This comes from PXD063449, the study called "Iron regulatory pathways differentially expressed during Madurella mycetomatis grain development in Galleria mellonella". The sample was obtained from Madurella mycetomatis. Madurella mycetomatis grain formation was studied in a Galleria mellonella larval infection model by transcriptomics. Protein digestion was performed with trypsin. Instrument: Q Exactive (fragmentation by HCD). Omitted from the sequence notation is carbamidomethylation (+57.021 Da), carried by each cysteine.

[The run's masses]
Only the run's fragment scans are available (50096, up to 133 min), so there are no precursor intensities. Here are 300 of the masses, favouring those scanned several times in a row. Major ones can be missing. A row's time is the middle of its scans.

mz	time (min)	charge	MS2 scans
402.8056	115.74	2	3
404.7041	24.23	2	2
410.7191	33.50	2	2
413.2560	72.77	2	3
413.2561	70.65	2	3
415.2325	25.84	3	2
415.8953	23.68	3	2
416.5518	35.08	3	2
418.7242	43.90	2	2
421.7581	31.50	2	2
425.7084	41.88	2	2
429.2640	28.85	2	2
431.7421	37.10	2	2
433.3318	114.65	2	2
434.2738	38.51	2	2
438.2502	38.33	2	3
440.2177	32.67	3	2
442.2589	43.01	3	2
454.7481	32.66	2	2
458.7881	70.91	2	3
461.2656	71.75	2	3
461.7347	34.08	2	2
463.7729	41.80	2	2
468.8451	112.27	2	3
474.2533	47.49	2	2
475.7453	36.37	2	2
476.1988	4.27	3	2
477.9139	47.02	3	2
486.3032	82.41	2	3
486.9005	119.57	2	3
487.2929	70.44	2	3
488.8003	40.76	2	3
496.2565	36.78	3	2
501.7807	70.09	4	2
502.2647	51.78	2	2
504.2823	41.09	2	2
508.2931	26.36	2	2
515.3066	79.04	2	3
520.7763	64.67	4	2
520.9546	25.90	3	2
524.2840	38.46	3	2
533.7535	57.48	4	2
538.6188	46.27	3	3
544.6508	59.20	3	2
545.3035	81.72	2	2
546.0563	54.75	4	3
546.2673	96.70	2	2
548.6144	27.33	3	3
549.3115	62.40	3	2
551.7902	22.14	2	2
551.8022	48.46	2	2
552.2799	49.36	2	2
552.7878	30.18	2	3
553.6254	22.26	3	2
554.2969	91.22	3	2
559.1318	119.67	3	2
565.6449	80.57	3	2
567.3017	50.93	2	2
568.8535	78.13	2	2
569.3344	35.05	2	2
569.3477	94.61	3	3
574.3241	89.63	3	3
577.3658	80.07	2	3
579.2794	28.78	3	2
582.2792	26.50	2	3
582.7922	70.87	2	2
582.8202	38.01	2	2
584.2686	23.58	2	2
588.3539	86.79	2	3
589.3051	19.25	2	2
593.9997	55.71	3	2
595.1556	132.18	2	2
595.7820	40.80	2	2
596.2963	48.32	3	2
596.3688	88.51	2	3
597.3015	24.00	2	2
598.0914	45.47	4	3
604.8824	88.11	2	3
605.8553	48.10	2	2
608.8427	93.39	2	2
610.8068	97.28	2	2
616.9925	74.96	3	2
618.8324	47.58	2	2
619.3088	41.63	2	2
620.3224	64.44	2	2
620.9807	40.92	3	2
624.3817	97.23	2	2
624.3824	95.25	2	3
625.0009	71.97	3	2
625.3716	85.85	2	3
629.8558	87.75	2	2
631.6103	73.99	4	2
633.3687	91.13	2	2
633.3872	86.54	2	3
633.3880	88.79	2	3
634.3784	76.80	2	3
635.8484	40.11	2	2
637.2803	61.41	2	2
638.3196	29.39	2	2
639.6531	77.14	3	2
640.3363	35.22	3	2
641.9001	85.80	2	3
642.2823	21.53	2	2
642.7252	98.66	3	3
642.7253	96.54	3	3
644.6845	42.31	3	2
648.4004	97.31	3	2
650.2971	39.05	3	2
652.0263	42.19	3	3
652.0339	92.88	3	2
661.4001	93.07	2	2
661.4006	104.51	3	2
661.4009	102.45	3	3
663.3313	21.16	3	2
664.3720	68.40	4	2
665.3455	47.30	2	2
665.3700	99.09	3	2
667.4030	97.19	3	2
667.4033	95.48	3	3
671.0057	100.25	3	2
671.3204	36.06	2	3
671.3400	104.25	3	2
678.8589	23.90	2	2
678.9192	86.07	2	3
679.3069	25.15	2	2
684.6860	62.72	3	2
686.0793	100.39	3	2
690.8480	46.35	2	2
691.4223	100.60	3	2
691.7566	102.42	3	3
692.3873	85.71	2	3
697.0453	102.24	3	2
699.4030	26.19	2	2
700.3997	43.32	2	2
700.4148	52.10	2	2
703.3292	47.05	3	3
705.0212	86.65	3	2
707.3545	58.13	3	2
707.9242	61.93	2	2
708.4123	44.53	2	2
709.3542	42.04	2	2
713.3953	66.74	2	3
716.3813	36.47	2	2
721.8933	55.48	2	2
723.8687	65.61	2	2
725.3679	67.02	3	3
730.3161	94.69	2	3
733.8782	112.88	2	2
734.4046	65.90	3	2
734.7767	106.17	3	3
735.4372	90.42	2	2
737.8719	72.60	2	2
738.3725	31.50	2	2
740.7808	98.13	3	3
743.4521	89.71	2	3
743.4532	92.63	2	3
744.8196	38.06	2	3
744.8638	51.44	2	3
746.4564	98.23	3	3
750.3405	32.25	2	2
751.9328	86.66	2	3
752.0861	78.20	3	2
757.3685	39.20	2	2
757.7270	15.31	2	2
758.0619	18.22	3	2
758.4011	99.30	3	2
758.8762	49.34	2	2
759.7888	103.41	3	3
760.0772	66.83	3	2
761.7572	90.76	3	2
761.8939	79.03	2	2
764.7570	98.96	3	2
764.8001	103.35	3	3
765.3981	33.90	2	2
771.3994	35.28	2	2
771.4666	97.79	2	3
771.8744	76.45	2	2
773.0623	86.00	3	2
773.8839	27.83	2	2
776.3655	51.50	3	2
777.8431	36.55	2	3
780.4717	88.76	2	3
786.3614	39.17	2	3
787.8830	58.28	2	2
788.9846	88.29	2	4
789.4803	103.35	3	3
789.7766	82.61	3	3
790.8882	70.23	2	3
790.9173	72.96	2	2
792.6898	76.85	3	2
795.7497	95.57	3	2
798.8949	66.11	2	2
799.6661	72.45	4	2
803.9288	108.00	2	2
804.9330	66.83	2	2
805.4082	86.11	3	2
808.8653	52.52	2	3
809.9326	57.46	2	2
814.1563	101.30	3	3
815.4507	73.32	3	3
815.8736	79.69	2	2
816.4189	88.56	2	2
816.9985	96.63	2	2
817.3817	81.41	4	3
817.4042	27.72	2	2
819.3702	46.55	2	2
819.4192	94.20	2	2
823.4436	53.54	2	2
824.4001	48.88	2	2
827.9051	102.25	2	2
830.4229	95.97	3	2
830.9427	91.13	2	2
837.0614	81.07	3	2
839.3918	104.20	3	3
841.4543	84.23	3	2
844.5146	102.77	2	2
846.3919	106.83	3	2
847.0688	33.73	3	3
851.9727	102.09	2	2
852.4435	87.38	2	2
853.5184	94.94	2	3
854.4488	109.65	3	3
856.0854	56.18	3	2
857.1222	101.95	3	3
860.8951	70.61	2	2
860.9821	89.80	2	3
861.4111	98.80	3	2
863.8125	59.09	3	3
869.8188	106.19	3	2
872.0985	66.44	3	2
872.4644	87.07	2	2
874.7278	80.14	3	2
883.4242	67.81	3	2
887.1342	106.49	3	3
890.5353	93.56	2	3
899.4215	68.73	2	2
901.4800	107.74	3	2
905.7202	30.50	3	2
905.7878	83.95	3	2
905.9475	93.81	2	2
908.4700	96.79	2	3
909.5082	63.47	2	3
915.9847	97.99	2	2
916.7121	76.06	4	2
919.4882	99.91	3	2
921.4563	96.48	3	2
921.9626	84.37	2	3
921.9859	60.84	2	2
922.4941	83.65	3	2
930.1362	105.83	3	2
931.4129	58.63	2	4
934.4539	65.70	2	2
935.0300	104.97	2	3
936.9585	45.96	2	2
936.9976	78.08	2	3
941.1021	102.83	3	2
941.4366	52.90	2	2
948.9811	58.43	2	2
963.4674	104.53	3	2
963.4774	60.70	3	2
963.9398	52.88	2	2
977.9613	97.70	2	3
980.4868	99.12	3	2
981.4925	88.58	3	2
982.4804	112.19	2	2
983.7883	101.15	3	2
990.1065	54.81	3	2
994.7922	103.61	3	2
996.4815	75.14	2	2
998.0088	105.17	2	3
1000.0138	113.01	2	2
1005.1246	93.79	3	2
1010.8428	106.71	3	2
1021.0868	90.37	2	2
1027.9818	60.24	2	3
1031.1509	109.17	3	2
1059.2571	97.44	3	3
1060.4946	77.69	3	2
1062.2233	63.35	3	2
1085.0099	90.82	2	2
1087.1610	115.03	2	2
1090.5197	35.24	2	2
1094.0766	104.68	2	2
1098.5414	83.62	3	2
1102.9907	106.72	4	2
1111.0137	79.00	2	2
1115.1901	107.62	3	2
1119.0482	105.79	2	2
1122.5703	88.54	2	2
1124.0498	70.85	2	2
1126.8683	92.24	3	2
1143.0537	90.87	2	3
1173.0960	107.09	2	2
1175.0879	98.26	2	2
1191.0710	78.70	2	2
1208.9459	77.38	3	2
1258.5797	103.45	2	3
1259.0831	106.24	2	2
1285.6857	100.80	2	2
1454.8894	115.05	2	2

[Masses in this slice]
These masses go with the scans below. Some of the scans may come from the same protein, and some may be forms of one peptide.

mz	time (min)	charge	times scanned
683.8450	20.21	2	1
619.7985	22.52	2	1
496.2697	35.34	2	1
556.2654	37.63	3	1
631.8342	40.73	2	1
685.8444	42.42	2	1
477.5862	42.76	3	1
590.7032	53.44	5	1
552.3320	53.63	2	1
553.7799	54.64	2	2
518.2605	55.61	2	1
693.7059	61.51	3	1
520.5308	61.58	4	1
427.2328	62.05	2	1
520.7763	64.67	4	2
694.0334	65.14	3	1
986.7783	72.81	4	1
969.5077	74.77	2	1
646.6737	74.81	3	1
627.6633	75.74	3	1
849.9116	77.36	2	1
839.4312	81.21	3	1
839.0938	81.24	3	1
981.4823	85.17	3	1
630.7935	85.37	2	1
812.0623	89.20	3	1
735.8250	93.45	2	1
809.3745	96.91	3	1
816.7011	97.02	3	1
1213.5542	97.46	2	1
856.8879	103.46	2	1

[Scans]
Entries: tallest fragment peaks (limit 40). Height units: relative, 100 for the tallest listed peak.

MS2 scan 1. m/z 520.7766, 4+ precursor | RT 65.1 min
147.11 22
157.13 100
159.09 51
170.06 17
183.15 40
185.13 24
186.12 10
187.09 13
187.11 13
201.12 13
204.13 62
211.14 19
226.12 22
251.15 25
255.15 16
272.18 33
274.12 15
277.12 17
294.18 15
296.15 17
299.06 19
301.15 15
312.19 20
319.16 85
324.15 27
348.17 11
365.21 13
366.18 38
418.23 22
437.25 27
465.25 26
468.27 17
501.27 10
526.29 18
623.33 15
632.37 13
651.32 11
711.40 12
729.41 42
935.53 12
Ions assigned:
- 147.11: y1
- 204.13: y2
- 319.16: y3
- 418.23: y4
- 632.37: y6
- 729.41: y7
- 365.21: y7++
- 623.33: y11++
- 185.13: b2
- 186.12: y2-H2O
- 187.11: y2-NH3
- 301.15: y3-H2O
- 501.27: y5-H2O
- 711.40: y7-H2O
- 157.13: a2
- 183.15: PI-CO internal
- 201.12: TV internal
- 211.14: PI internal
- 251.15: LH internal
- 274.12: WS internal
- 294.18: PIT-H2O internal
- 296.15: HW-CO internal
- 312.19: PIT internal
- 324.15: HW internal
- 366.18: DLH internal
- 465.25: VDLH internal
- 526.29: PITVN(deam) internal
- 159.09: imm W
Putative IDs:
* ALVDLHWSWDKPITVN(deam)GK	90%

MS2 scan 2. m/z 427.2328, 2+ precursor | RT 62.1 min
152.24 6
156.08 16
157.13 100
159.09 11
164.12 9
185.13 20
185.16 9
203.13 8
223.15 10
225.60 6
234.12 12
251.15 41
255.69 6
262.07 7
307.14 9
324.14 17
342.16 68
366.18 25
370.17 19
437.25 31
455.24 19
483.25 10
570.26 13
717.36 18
Ions assigned:
- 342.16: y2
- 455.24: y3
- 570.26: y4
- 185.13: b2
- 324.14: y2-H2O
- 157.13: a2
- 223.15: LH-CO internal
- 251.15: LH internal
- 366.18: DLH internal
- 159.09: imm W
Putative IDs:
* ALVDLHW	98%

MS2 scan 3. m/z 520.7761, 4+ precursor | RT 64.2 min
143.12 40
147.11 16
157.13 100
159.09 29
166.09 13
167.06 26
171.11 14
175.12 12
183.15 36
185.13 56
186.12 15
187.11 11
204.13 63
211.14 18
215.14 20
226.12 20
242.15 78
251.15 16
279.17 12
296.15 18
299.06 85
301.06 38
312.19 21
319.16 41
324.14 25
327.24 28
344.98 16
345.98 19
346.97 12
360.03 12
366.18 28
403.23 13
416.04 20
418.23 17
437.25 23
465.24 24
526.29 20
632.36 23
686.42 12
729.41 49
The same precursor as scan 1. The peaks in common include that scan's b2, y1, y2, y3, y4, y6 and y7.
Ions assigned:
- 147.11: y1
- 204.13: y2
- 319.16: y3
- 418.23: y4
- 632.36: y6
- 729.41: y7
- 185.13: b2
- 186.12: y2-H2O
- 187.11: y2-NH3
- 157.13: a2
- 312.19: PIT internal
- 366.18: DLH internal
- 465.24: VDLH internal
- 526.29: PITVN(deam) internal
- 159.09: imm W
Putative IDs:
* ALVDLHWSWDKPITVN(deam)GK	90%

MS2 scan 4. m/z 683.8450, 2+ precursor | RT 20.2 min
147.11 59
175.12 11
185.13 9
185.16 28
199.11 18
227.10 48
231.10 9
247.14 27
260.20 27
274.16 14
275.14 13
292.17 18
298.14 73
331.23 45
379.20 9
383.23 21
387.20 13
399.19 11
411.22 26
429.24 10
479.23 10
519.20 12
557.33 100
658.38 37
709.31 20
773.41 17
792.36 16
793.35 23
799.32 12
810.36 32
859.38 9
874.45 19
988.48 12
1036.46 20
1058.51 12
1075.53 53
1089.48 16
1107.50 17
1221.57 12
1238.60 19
Ions assigned:
- 147.11: y1
- 260.20: y2
- 331.23: y3
- 557.33: y5
- 658.38: y6
- 773.41: y7
- 387.20: y7++
- 874.45: y8
- 988.48: y9
- 1075.53: y10
- 1238.60: y11
- 292.17: b2
- 379.20: b3
- 709.31: b6
- 810.36: b7
- 1036.46: b9
- 1107.50: b10
- 1058.51: y10-NH3
- 1221.57: y11-NH3
- 274.16: b2-H2O
- 275.14: b2-NH3
- 792.36: b7-H2O
- 793.35: b7-NH3
- 1089.48: b10-H2O
- 185.13: AL internal
- 199.11: TP internal
- 227.10: PE internal
- 298.14: PEA internal
- 399.19: TPEA internal
- 411.22: PEAL internal
Putative IDs:
* KYSNTDTPEALK	99%

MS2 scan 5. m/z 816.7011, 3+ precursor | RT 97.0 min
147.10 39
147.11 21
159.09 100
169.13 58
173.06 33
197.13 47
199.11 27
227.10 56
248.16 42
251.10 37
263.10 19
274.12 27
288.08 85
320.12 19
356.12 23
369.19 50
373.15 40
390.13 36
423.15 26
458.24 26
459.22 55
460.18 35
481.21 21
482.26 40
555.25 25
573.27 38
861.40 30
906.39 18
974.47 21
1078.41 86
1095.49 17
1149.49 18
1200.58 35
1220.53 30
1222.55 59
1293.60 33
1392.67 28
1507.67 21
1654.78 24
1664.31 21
Ions assigned:
- 147.11: y1
- 248.16: y2
- 482.26: y4
- 861.40: y7
- 974.47: y8
- 1222.55: y10
- 1293.60: y11
- 1392.67: y12
- 1507.67: y13
- 1654.78: y14
- 173.06: b2
- 288.08: b3
- 320.12: APE(na) internal
- 459.22: PVFD internal
Putative IDs:
* GDDYFPVFDVAPEIESYSFTK + a sodium ion in place of a proton (+21.982 Da) (site open)	90%

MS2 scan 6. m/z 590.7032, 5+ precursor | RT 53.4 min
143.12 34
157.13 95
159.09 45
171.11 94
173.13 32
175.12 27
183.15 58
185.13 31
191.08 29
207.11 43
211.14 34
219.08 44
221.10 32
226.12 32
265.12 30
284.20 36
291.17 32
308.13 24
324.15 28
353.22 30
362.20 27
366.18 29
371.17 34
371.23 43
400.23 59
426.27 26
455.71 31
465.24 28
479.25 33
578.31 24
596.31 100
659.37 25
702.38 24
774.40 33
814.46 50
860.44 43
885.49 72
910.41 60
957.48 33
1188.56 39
Ions assigned:
- 291.17: y3
- 362.20: y4
- 596.31: y6
- 1188.56: y11
- 185.13: b2
- 284.20: b3
- 578.31: y6-H2O
- 157.13: a2
- 366.18: DLH internal
- 465.24: VDLH internal
- 159.09: imm W
Putative IDs:
* ALVDLHWSWDKPITVN(deam)GKEYPHASGK	55%

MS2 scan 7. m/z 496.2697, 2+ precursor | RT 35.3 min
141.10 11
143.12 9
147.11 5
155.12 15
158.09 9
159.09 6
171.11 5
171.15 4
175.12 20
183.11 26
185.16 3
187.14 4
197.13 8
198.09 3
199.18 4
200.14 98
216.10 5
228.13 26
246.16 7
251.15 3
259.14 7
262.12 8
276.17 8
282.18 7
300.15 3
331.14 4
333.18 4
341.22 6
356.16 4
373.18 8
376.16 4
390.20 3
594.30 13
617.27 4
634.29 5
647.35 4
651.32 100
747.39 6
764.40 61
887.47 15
Ions assigned:
- 175.12: y1
- 276.17: y2
- 594.30: y5
- 651.32: y6
- 764.40: y7
- 228.13: b2
- 341.22: b3
- 158.09: y1-NH3
- 259.14: y2-NH3
- 373.18: y3-NH3
- 634.29: y6-NH3
- 200.14: a2
- 143.12: IG-CO internal
- 171.11: IG internal
- 198.09: NT-H2O internal
- 216.10: NT internal
- 262.12: FN internal
Putative IDs:
* NLIGGFNTR	99%

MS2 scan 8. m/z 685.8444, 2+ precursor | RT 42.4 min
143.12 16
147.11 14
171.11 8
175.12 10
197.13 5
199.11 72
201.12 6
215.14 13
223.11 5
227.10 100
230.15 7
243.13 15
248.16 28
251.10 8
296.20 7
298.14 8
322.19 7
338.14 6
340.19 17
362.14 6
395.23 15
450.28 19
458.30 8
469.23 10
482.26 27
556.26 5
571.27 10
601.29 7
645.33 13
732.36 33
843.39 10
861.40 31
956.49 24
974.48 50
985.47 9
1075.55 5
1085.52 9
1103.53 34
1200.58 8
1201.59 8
Relative to scan 5, this peptide measures about 1077.41 Da lighter. Recurring here: scan 5's y1, y2, y4, y7 and y8.
Ions assigned:
- 147.11: y1
- 248.16: y2
- 395.23: y3
- 482.26: y4
- 645.33: y5
- 732.36: y6
- 861.40: y7
- 974.48: y8
- 1103.53: y9
- 1200.58: y10
- 171.11: b2
- 230.15: y2-H2O
- 843.39: y7-H2O
- 1085.52: y9-H2O
- 143.12: a2
- 199.11: PE-CO internal
- 215.14: EI-CO internal
- 223.11: SY-CO internal
- 227.10: PE internal
- 243.13: EI internal
- 251.10: SY internal
- 298.14: APE internal
- 338.14: SYS internal
- 340.19: PEI internal
- 469.23: PEIE internal
- 556.26: PEIES internal
- 1201.59: y10 iso1
Putative IDs:
* VAPEIESYSFTK	99%

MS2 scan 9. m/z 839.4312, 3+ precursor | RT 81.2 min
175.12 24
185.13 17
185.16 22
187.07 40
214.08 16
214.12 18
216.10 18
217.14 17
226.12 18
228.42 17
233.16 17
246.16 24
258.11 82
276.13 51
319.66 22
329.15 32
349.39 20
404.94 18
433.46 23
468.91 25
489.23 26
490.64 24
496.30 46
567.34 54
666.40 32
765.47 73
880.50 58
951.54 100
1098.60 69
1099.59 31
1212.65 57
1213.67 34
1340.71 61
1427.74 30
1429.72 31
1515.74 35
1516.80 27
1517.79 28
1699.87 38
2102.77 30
Ions assigned:
- 175.12: y1
- 246.16: y2
- 496.30: y4
- 567.34: y5
- 666.40: y6
- 765.47: y7
- 880.50: y8
- 951.54: y9
- 1098.60: y10
- 1212.65: y11
- 1340.71: y13
- 1427.74: y14
- 1699.87: y18
- 187.07: b2
- 258.11: b3
- 329.15: b4
- 185.13: LA internal
- 214.12: AAA internal
- 276.13: AGF internal
Putative IDs:
* ADAAAGFIVGGASSGANFADVVAHLAR with an M+1 precursor	99%

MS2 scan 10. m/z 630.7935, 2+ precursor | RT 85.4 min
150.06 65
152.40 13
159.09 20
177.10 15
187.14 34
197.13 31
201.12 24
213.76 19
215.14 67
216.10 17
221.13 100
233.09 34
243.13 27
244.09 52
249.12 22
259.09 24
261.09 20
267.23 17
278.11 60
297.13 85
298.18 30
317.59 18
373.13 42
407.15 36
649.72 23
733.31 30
Ions assigned:
- 150.06: y1
- 297.13: y2
- 278.11: b2
- 407.15: b3
- 261.09: b2-NH3
- 733.31: b6-NH3
- 373.13: NEE internal
Putative IDs:
* YNEELTLTFM	75%

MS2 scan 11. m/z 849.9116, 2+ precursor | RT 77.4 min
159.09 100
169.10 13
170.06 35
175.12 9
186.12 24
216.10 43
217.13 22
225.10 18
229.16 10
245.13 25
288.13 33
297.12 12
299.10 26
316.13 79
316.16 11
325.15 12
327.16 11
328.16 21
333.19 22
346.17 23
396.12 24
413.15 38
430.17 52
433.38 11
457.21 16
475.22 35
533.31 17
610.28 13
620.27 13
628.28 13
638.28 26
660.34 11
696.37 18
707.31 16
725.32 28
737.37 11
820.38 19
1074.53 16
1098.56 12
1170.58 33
Ions assigned:
- 333.19: y2
- 533.31: y4
- 696.37: y5
- 1170.58: y9
- 316.13: b2
- 430.17: b3
- 413.15: b3-NH3
- 288.13: a2
- 217.13: PF-CO internal
- 245.13: PF internal
- 328.16: PFT-H2O internal
- 346.17: PFT internal
- 475.22: PFTE internal
- 638.28: PFTEY internal
- 725.32: PFTEYS internal
- 159.09: imm W
Putative IDs:
* WENVPFTEYSIWK	99%

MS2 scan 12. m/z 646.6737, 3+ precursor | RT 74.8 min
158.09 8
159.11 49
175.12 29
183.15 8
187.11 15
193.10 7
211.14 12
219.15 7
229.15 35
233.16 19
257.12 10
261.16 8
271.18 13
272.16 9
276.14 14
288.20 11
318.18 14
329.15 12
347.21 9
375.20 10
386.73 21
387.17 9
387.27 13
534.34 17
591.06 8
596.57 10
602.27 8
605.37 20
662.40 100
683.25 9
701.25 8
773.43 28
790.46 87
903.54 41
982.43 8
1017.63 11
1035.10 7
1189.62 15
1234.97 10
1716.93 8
Ions assigned:
- 175.12: y1
- 288.20: y2
- 387.27: y3
- 534.34: y4
- 605.37: y5
- 662.40: y6
- 790.46: y7
- 903.54: y8
- 187.11: b2
- 158.09: y1-NH3
- 271.18: y2-NH3
- 773.43: y7-NH3
- 159.11: a2
- 257.12: QGA internal
- 276.14: GAF internal
- 318.18: AFV internal
- 375.20: GAFV internal
Putative IDs:
* SVFGTNNDSIIQGAFVIR	99%

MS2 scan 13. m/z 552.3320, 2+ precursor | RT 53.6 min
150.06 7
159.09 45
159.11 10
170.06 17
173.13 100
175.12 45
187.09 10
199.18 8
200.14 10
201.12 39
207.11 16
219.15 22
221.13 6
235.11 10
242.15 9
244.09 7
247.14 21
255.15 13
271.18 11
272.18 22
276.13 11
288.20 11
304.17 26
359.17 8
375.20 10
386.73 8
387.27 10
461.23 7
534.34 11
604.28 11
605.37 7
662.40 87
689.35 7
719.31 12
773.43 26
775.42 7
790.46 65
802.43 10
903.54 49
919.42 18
Against scan 12, this peptide measures about 834.35 Da lighter. The peaks in common include that scan's y1, y2, y3, y4, y5, y6, y7 and y8.
Ions assigned:
- 175.12: y1
- 288.20: y2
- 387.27: y3
- 534.34: y4
- 605.37: y5
- 662.40: y6
- 790.46: y7
- 903.54: y8
- 201.12: b2
- 271.18: y2-NH3
- 773.43: y7-NH3
- 173.13: a2
- 219.15: FV-CO internal
- 242.15: IQ internal
- 247.14: FV internal
- 276.13: GAF internal
- 375.20: GAFV internal
Putative IDs:
* SIIQGAFVIR	99%

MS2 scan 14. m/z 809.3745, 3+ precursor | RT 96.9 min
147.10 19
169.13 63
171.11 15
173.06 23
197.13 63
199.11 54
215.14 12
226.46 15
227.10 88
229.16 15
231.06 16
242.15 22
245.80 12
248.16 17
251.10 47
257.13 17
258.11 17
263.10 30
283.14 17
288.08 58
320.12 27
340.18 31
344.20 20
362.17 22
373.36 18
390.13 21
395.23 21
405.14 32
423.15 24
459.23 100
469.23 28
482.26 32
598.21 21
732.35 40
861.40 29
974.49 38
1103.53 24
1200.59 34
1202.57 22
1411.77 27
Compared with scan 5, this peptide measures about 21.98 Da lighter. The peaks in common include that scan's b2, b3, y2, y4, y7 and y8. Shifted by that mass: that scan's y10 to 1200.59.
Ions assigned:
- 248.16: y2
- 395.23: y3
- 482.26: y4
- 732.35: y6
- 861.40: y7
- 974.49: y8
- 1103.53: y9
- 1200.59: y10
- 173.06: b2
- 288.08: b3
- 598.21: b5
- 340.18: PEI internal
- 344.20: FPV internal
- 362.17: VFD internal
- 459.23: PVFD internal
- 469.23: PEIE internal
Putative IDs:
* GDDYFPVFDVAPEIESYSFTK	99%

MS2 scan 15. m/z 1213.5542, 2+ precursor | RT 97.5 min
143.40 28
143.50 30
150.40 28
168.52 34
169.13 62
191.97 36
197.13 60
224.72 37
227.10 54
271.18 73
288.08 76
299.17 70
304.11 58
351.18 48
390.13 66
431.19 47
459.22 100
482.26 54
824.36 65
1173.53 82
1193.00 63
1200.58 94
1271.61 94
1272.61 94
The same neutral mass as scan 14, in a different charge state. The peaks in common include that scan's b3, y4 and y10.
Ions assigned:
- 482.26: y4
- 1200.58: y10
- 1271.61: y11
- 288.08: b3
- 459.22: PVFD internal
- 1272.61: y11 iso1
Putative IDs:
* GDDYFPVFDVAPEIESYSFTK	60%

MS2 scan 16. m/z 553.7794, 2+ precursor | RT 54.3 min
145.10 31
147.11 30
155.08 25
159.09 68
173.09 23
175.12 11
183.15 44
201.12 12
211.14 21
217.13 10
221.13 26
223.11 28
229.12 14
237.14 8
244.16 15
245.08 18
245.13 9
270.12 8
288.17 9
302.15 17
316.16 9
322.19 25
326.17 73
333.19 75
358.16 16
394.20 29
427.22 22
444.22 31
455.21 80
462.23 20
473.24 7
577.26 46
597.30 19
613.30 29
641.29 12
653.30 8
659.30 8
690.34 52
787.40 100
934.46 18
Ions assigned:
- 147.11: y1
- 333.19: y2
- 462.23: y3
- 577.26: y4
- 690.34: y5
- 787.40: y6
- 394.20: y6++
- 934.46: y7
- 173.09: b2
- 316.16: y2-NH3
- 444.22: y3-H2O
- 155.08: b2-H2O
- 302.15: b3-H2O
- 145.10: a2
- 183.15: PL-CO internal
- 201.12: LD-CO internal
- 211.14: PL internal
- 217.13: FP-CO internal
- 229.12: LD internal
- 245.08: DE internal
- 245.13: FP internal
- 326.17: PLD internal
- 358.16: LDE internal
- 455.21: PLDE internal
- 473.24: FPLD internal
- 641.29: PLDEW internal
- 159.09: imm W
Putative IDs:
* ATFPLDEWK	99%

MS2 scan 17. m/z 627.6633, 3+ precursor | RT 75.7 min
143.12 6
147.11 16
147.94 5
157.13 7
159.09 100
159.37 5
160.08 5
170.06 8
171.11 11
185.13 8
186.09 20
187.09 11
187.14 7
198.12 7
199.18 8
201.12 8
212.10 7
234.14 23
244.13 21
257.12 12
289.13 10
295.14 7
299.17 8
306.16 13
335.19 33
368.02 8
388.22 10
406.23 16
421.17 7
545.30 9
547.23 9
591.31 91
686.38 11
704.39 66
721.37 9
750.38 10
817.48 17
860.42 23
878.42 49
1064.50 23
Ions assigned:
- 147.11: y1
- 234.14: y2
- 335.19: y3
- 406.23: y4
- 591.31: y6
- 704.39: y7
- 817.48: y8
- 244.13: b2
- 545.30: b5
- 878.42: b8
- 1064.50: b9
- 159.09: y3-H2O++
- 388.22: y4-H2O
- 686.38: y7-H2O
- 860.42: b8-H2O
- 143.12: LG-CO internal
- 171.11: LG internal
- 186.09: GQ internal
- 201.12: LS internal
- 257.12: GQA internal
- 299.17: LGQ internal
Putative IDs:
* KDTLSGFEWLLGQATSK	99%

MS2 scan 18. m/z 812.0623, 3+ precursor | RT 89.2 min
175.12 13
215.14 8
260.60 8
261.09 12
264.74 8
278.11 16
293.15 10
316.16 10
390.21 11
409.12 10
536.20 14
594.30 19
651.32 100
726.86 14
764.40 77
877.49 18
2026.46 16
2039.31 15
Relative to scan 7, this peptide measures about 1442.64 Da heavier. The peaks in common include scan 7's y1, y5, y6 and y7.
Ions assigned:
- 175.12: y1
- 390.21: y3
- 594.30: y5
- 651.32: y6
- 764.40: y7
- 877.49: y8
- 278.11: b2
- 536.20: b4
- 726.86: y13-H2O++
- 261.09: b2-NH3
- 215.14: LT internal
Putative IDs:
* YNEELTLTFMSNNLIGGFNTR	90%

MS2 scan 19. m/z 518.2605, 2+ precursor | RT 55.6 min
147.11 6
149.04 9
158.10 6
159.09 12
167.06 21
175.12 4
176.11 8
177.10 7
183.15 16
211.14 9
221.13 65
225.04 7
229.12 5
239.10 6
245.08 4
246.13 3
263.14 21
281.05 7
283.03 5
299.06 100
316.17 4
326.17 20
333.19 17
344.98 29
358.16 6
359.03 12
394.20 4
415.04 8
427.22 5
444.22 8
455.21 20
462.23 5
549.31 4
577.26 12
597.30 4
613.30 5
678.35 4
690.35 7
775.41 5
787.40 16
Against scan 16, this peptide measures about 71.04 Da lighter. The peaks in common include scan 16's y1, y2, y3, y4, y5, y6 and y6++.
Ions assigned:
- 147.11: y1
- 333.19: y2
- 462.23: y3
- 577.26: y4
- 690.35: y5
- 787.40: y6
- 394.20: y6++
- 316.17: y2-NH3
- 444.22: y3-H2O
- 221.13: a2
- 326.17: PLD internal
- 358.16: LDE internal
- 455.21: PLDE internal
- 159.09: imm W
Putative IDs:
* TFPLDEWK	99%

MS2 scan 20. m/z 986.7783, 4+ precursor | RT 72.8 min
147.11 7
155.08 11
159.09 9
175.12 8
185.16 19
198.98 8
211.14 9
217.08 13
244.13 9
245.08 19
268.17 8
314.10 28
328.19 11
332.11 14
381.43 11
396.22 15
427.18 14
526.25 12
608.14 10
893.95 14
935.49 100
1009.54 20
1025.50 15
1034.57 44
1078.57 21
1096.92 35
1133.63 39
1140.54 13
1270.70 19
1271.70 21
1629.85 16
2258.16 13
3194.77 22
Ions assigned:
- 175.12: y1
- 935.49: y9
- 1034.57: y10
- 1133.63: y11
- 1270.70: y12
- 1629.85: y15
- 328.19: b3
- 526.25: b5-H2O
- 185.16: a2
- 155.08: PG internal
- 211.14: LP internal
- 245.08: DE internal
- 268.17: LPG internal
- 396.22: PGLQ internal
- 1271.70: y12 iso1
Putative IDs:
* IVDESLPGLQQQLAASRPANIIETEHVVPLSTGFASR	60%

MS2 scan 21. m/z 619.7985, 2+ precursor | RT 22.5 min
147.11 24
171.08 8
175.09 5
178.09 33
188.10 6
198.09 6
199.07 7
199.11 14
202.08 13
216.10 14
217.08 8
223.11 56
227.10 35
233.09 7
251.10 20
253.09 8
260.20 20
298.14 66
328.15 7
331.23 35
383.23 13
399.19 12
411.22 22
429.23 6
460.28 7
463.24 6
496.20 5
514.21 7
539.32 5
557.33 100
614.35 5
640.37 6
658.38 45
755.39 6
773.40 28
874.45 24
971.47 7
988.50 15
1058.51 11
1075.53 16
Compared with scan 4, the neutral mass is about 128.09 Da lighter. Recurring here: scan 4's y2, y3, y5, y6, y7, y8, y9 and y10. Moved by the same mass: scan 4's b3 to 251.10 (b2 here).
Ions assigned:
- 147.11: y1
- 260.20: y2
- 331.23: y3
- 460.28: y4
- 557.33: y5
- 658.38: y6
- 773.40: y7
- 874.45: y8
- 988.50: y9
- 1075.53: y10
- 251.10: b2
- 539.32: y5-H2O
- 640.37: y6-H2O
- 755.39: y7-H2O
- 971.47: y9-NH3
- 1058.51: y10-NH3
- 233.09: b2-H2O
- 223.11: a2
- 188.10: NT-CO internal
- 198.09: NT-H2O internal
- 199.07: TD-H2O internal
- 199.11: TP internal
- 202.08: SN internal
- 216.10: NT internal
- 217.08: TD internal
- 227.10: PE internal
- 298.14: PEA internal
- 328.15: TPE internal
- 399.19: TPEA internal
- 411.22: PEAL internal
Putative IDs:
* YSNTDTPEALK	99%

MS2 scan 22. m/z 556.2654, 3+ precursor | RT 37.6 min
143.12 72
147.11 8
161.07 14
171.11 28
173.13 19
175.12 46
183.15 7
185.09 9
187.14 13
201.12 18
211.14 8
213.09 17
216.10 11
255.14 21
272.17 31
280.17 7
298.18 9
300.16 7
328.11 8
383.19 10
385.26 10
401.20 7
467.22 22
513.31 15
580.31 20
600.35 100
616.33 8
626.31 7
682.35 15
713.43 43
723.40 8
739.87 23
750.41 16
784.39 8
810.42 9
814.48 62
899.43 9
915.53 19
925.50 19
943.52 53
Ions assigned:
- 175.12: y1
- 467.22: y3
- 580.31: y4
- 750.41: y6
- 682.35: y11++
- 739.87: y12++
- 161.07: a2
Putative IDs:
* GMDINRDDGLIYER	90%

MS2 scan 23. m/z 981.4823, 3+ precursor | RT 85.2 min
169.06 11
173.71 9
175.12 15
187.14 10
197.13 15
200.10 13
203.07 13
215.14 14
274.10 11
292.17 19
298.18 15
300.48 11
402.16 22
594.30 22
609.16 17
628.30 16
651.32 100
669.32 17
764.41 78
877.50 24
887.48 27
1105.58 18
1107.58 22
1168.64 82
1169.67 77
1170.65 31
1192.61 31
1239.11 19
Ions assigned:
- 175.12: y1
- 594.30: y5
- 651.32: y6
- 764.41: y7
- 877.50: y8
- 1105.58: y10
- 1192.61: y11
- 669.32: b5
- 628.30: b10++
- 187.14: LT-CO internal
- 197.13: LT-H2O internal
- 215.14: LT internal
- 292.17: YK internal
Putative IDs:
* VDYKYNEELTLTFMSNNLIGGFNTR with an M+3 precursor	90%

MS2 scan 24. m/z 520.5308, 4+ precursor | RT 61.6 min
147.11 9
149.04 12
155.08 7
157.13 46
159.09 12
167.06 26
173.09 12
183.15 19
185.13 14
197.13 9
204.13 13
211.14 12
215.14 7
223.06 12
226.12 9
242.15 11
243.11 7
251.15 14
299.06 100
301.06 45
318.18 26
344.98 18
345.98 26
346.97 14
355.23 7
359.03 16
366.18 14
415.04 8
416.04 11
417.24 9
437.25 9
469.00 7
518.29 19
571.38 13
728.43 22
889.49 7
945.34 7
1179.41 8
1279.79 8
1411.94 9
Compared with scan 3, the neutral mass is about 0.98 Da lighter. Recurring here: that scan's b2, y1 and y2. Moved by the same mass: scan 3's y3 to 318.18, y4 to 417.24, y7 to 728.43.
Ions assigned:
- 147.11: y1
- 204.13: y2
- 318.18: y3
- 417.24: y4
- 518.29: y5
- 728.43: y7
- 185.13: b2
- 157.13: a2
- 366.18: DLH internal
- 159.09: imm W
Putative IDs:
* ALVDLHWSWDKPITVNGK	90%

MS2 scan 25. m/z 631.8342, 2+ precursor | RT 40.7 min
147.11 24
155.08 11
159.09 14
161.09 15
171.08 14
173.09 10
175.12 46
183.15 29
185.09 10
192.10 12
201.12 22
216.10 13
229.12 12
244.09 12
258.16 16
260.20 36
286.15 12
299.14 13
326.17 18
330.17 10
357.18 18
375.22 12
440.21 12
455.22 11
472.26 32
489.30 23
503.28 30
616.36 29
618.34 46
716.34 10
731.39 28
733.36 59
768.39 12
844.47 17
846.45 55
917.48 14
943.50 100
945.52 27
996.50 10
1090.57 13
Relative to scan 16, the neutral mass is about 156.11 Da heavier. The peaks in common include scan 16's b2. Moved by the same mass: scan 16's y2 to 489.30 (y3 here), y3 to 618.34 (y4 here), y4 to 733.36 (y5 here), y5 to 846.45 (y6 here), y6 to 943.50 (y7 here).
Ions assigned:
- 175.12: y1
- 489.30: y3
- 618.34: y4
- 733.36: y5
- 846.45: y6
- 943.50: y7
- 472.26: y7++
- 1090.57: y8
- 173.09: b2
- 716.34: y5-NH3
- 155.08: b2-H2O
- 201.12: LD-CO internal
- 229.12: LD internal
- 326.17: PLD internal
- 455.22: PLDE internal
- 159.09: imm W
Putative IDs:
* ATFPLDEWKR	90%

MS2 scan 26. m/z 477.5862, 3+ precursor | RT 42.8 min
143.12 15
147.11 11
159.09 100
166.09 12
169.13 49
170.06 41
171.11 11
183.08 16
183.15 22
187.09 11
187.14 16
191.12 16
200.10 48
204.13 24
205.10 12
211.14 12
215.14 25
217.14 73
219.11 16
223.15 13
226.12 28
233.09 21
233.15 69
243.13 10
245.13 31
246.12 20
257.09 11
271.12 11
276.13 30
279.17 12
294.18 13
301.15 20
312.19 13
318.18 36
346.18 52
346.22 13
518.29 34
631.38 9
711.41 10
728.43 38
Relative to scan 24, the neutral mass is about 648.36 Da lighter. Recurring here: scan 24's y1, y2, y3, y5 and y7.
Ions assigned:
- 147.11: y1
- 204.13: y2
- 318.18: y3
- 518.29: y5
- 631.38: y6
- 728.43: y7
- 301.15: y3-NH3
- 711.41: y7-NH3
- 246.12: a2
- 294.18: PIT-H2O internal
- 312.19: PIT internal
- 159.09: imm W
Putative IDs:
* WSWDKPITVNGK	99%

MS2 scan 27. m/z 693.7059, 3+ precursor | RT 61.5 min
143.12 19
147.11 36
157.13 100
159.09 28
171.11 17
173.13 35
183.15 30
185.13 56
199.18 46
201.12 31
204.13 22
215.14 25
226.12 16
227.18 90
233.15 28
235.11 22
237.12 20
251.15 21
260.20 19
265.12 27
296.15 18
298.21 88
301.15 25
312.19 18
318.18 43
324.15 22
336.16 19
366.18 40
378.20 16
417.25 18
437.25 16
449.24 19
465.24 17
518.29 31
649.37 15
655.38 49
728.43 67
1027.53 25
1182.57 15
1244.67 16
The same neutral mass as scan 24, at another charge and at about the same time. The peaks in common include scan 24's b2, y1, y2, y3, y4, y5 and y7.
Ions assigned:
- 147.11: y1
- 204.13: y2
- 318.18: y3
- 417.25: y4
- 518.29: y5
- 728.43: y7
- 1244.67: y11
- 185.13: b2
- 649.37: b6
- 301.15: y3-NH3
- 157.13: a2
- 312.19: PIT internal
- 366.18: DLH internal
- 465.24: VDLH internal
- 159.09: imm W
Putative IDs:
* ALVDLHWSWDKPITVNGK	99%

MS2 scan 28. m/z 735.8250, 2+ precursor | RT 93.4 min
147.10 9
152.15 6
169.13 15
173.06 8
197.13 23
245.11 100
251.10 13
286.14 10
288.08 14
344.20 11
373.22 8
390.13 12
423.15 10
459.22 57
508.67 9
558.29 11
Ions assigned:
- 245.11: y2
- 173.06: b2
- 288.08: b3
- 286.14: DVA internal
- 344.20: FPV internal
- 459.22: PVFD internal
- 558.29: PVFDV internal
Putative IDs:
* GDDYFPVFDVAPE	65%

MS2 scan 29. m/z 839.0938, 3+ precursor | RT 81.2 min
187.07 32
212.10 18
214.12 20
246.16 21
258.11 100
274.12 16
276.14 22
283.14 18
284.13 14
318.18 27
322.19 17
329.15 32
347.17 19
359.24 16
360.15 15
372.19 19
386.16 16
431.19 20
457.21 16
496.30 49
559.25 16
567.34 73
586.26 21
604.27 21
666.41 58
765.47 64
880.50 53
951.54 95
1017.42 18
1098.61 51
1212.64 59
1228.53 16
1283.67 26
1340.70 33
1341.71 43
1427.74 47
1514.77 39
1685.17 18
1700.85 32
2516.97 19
Ions assigned:
- 246.16: y2
- 359.24: y3
- 496.30: y4
- 567.34: y5
- 666.41: y6
- 765.47: y7
- 880.50: y8
- 951.54: y9
- 1098.61: y10
- 1212.64: y11
- 1283.67: y12
- 1340.70: y13
- 1427.74: y14
- 1514.77: y15
- 187.07: b2
- 258.11: b3
- 329.15: b4
- 457.21: b6
- 604.27: b7
- 586.26: b7-H2O
- 214.12: AAA internal
- 276.14: AGF internal
- 318.18: GFI internal
- 322.19: AHL internal
- 347.17: AAGF internal
- 1341.71: y13 iso1
Putative IDs:
* ADAAAGFIVGGASSGANFADVVAHLAR	99%

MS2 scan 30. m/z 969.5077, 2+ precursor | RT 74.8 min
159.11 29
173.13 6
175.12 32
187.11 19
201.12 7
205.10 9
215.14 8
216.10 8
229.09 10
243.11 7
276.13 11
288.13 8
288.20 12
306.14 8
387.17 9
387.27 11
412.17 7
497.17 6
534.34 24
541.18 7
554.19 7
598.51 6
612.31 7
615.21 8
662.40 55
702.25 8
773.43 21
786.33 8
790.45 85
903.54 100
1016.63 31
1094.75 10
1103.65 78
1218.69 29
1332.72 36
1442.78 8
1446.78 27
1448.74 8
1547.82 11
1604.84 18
The same neutral mass as scan 12, in a different charge state and at about the same time. The peaks in common include that scan's b2, y1, y2, y3, y4, y6, y7 and y8.
Ions assigned:
- 175.12: y1
- 288.20: y2
- 387.27: y3
- 534.34: y4
- 662.40: y6
- 790.45: y7
- 903.54: y8
- 1016.63: y9
- 1103.65: y10
- 1218.69: y11
- 1332.72: y12
- 1446.78: y13
- 1547.82: y14
- 1604.84: y15
- 187.11: b2
- 773.43: y7-NH3
- 159.11: a2
- 173.13: SI-CO internal
- 201.12: SI internal
- 205.10: FG internal
- 216.10: TN internal
- 229.09: NN internal
- 276.13: GAF internal
- 288.13: FGT-H2O internal
- 306.14: FGT internal
Putative IDs:
* SVFGTNNDSIIQGAFVIR	99%

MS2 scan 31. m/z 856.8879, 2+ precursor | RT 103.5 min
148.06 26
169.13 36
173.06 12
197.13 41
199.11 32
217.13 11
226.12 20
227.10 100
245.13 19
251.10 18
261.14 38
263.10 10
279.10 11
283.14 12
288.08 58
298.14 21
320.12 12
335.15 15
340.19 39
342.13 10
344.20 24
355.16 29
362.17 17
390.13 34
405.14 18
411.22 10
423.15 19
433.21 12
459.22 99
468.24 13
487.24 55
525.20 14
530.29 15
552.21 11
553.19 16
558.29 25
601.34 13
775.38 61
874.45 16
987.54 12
Compared with scan 14, this peptide measures about 713.34 Da lighter. Shared peaks include that scan's b2 and b3. Moved by the same mass: that scan's y7 to 148.06 (y1 here), y8 to 261.14 (y2 here), y10 to 487.24 (y4 here).
Ions assigned:
- 148.06: y1
- 261.14: y2
- 487.24: y4
- 173.06: b2
- 288.08: b3
Putative IDs:
* GDDYFPVFDVAPEIE	85%

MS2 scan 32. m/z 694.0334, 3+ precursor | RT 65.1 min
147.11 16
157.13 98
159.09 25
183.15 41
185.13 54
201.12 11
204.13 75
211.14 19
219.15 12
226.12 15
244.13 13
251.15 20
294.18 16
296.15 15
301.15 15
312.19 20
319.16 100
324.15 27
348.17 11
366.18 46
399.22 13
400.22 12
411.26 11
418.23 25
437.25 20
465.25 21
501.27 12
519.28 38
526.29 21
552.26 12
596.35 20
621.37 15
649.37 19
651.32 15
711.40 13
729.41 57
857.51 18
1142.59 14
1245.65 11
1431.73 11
The same neutral mass as scan 1, in a different charge state and at about the same time. Recurring here: scan 1's b2, y1, y2, y3, y4 and y7.
Ions assigned:
- 147.11: y1
- 204.13: y2
- 319.16: y3
- 418.23: y4
- 519.28: y5
- 729.41: y7
- 857.51: y8
- 1245.65: y11
- 1431.73: y12
- 185.13: b2
- 399.22: b4
- 649.37: b6
- 301.15: y3-H2O
- 400.22: y4-H2O
- 501.27: y5-H2O
- 711.40: y7-H2O
- 157.13: a2
- 621.37: a6
- 183.15: PI-CO internal
- 201.12: TV internal
- 211.14: PI internal
- 244.13: DK internal
- 251.15: LH internal
- 294.18: PIT-H2O internal
- 296.15: HW-CO internal
- 312.19: PIT internal
- 324.15: HW internal
- 366.18: DLH internal
- 411.26: PITV internal
- 465.25: VDLH internal
- 526.29: PITVN(deam) internal
- 552.26: DLHW internal
- 159.09: imm W
Putative IDs:
* ALVDLHWSWDKPITVN(deam)GK	99%

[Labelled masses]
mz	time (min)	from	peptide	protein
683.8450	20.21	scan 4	KYSNTDTPEALK	Elongation factor 1-gamma 1 (A0A175W7C5)
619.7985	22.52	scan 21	YSNTDTPEALK	Elongation factor 1-gamma 1 (A0A175W7C5)
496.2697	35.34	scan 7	NLIGGFNTR	Elongation factor 1-gamma 1 (A0A175W7C5)
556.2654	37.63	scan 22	GMDINRDDGLIYER	Carboxylesterase NlhH (A0A175W1U8)
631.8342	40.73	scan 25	ATFPLDEWKR	Elongation factor 1-gamma 1 (A0A175W7C5)
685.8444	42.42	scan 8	VAPEIESYSFTK	Elongation factor 1-gamma 1 (A0A175W7C5)
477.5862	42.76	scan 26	WSWDKPITVNGK	Elongation factor 1-gamma 1 (A0A175W7C5)
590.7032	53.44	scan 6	ALVDLHWSWDKPITVN(deam)GKEYPHASGK (uncertain)	Elongation factor 1-gamma 1 (A0A175W7C5), if the peptide is right
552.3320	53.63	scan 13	SIIQGAFVIR	Elongation factor 1-gamma 1 (A0A175W7C5)
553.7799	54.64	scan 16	ATFPLDEWK	Elongation factor 1-gamma 1 (A0A175W7C5)
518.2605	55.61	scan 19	TFPLDEWK	Elongation factor 1-gamma 1 (A0A175W7C5)
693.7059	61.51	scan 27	ALVDLHWSWDKPITVNGK	Elongation factor 1-gamma 1 (A0A175W7C5)
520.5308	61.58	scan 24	ALVDLHWSWDKPITVNGK	Elongation factor 1-gamma 1 (A0A175W7C5)
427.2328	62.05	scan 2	ALVDLHW	Elongation factor 1-gamma 1 (A0A175W7C5)
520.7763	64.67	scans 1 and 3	ALVDLHWSWDKPITVN(deam)GK	Elongation factor 1-gamma 1 (A0A175W7C5)
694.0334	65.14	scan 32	ALVDLHWSWDKPITVN(deam)GK	Elongation factor 1-gamma 1 (A0A175W7C5)
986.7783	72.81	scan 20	IVDESLPGLQQQLAASRPANIIETEHVVPLSTGFASR (uncertain)	Carboxylesterase NlhH (A0A175W1U8), if the peptide is right
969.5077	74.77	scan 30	SVFGTNNDSIIQGAFVIR	Elongation factor 1-gamma 1 (A0A175W7C5)
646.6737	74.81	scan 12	SVFGTNNDSIIQGAFVIR	Elongation factor 1-gamma 1 (A0A175W7C5)
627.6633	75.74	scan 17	KDTLSGFEWLLGQATSK	Carboxylesterase NlhH (A0A175W1U8)
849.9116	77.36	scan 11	WENVPFTEYSIWK	Elongation factor 1-gamma 1 (A0A175W7C5)
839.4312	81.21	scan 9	ADAAAGFIVGGASSGANFADVVAHLAR with an M+1 precursor	Carboxylesterase NlhH (A0A175W1U8)
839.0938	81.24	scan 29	ADAAAGFIVGGASSGANFADVVAHLAR	Carboxylesterase NlhH (A0A175W1U8)
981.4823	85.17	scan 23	VDYKYNEELTLTFMSNNLIGGFNTR with an M+3 precursor	Elongation factor 1-gamma 1 (A0A175W7C5)
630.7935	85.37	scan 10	YNEELTLTFM (uncertain)	Elongation factor 1-gamma 1 (A0A175W7C5), if the peptide is right
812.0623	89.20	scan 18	YNEELTLTFMSNNLIGGFNTR	Elongation factor 1-gamma 1 (A0A175W7C5)
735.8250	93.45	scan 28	GDDYFPVFDVAPE (uncertain)	Elongation factor 1-gamma 1 (A0A175W7C5), if the peptide is right
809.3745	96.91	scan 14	GDDYFPVFDVAPEIESYSFTK	Elongation factor 1-gamma 1 (A0A175W7C5)
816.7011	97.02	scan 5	GDDYFPVFDVAPEIESYSFTK with a sodium ion in place of a proton (+21.982 Da); the site is not settled	Elongation factor 1-gamma 1 (A0A175W7C5)
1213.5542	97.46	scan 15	GDDYFPVFDVAPEIESYSFTK (uncertain)	Elongation factor 1-gamma 1 (A0A175W7C5), if the peptide is right
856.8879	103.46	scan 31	GDDYFPVFDVAPEIE	Elongation factor 1-gamma 1 (A0A175W7C5)

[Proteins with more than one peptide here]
- Scans 1, 2, 3, 4, 5, 7, 8, 11, 12, 13, 14, 16, 18, 19, 21, 23, 24, 25, 26, 27, 30, 31 and 32: 17 peptides of Elongation factor 1-gamma 1 (MMYC01_204766, A0A175W7C5). These scans cover residues 257-278, 281-318, 331-369 and 379-396 of its 407 residues. Scans 6, 10, 15 and 28 may belong here too.
- Scans 9, 17, 22 and 29: 3 peptides of Carboxylesterase NlhH (MMYC01_208581, A0A175W1U8). These scans cover residues 180-206, 298-311 and 348-364 of its 365 residues. Scan 20 may belong here too.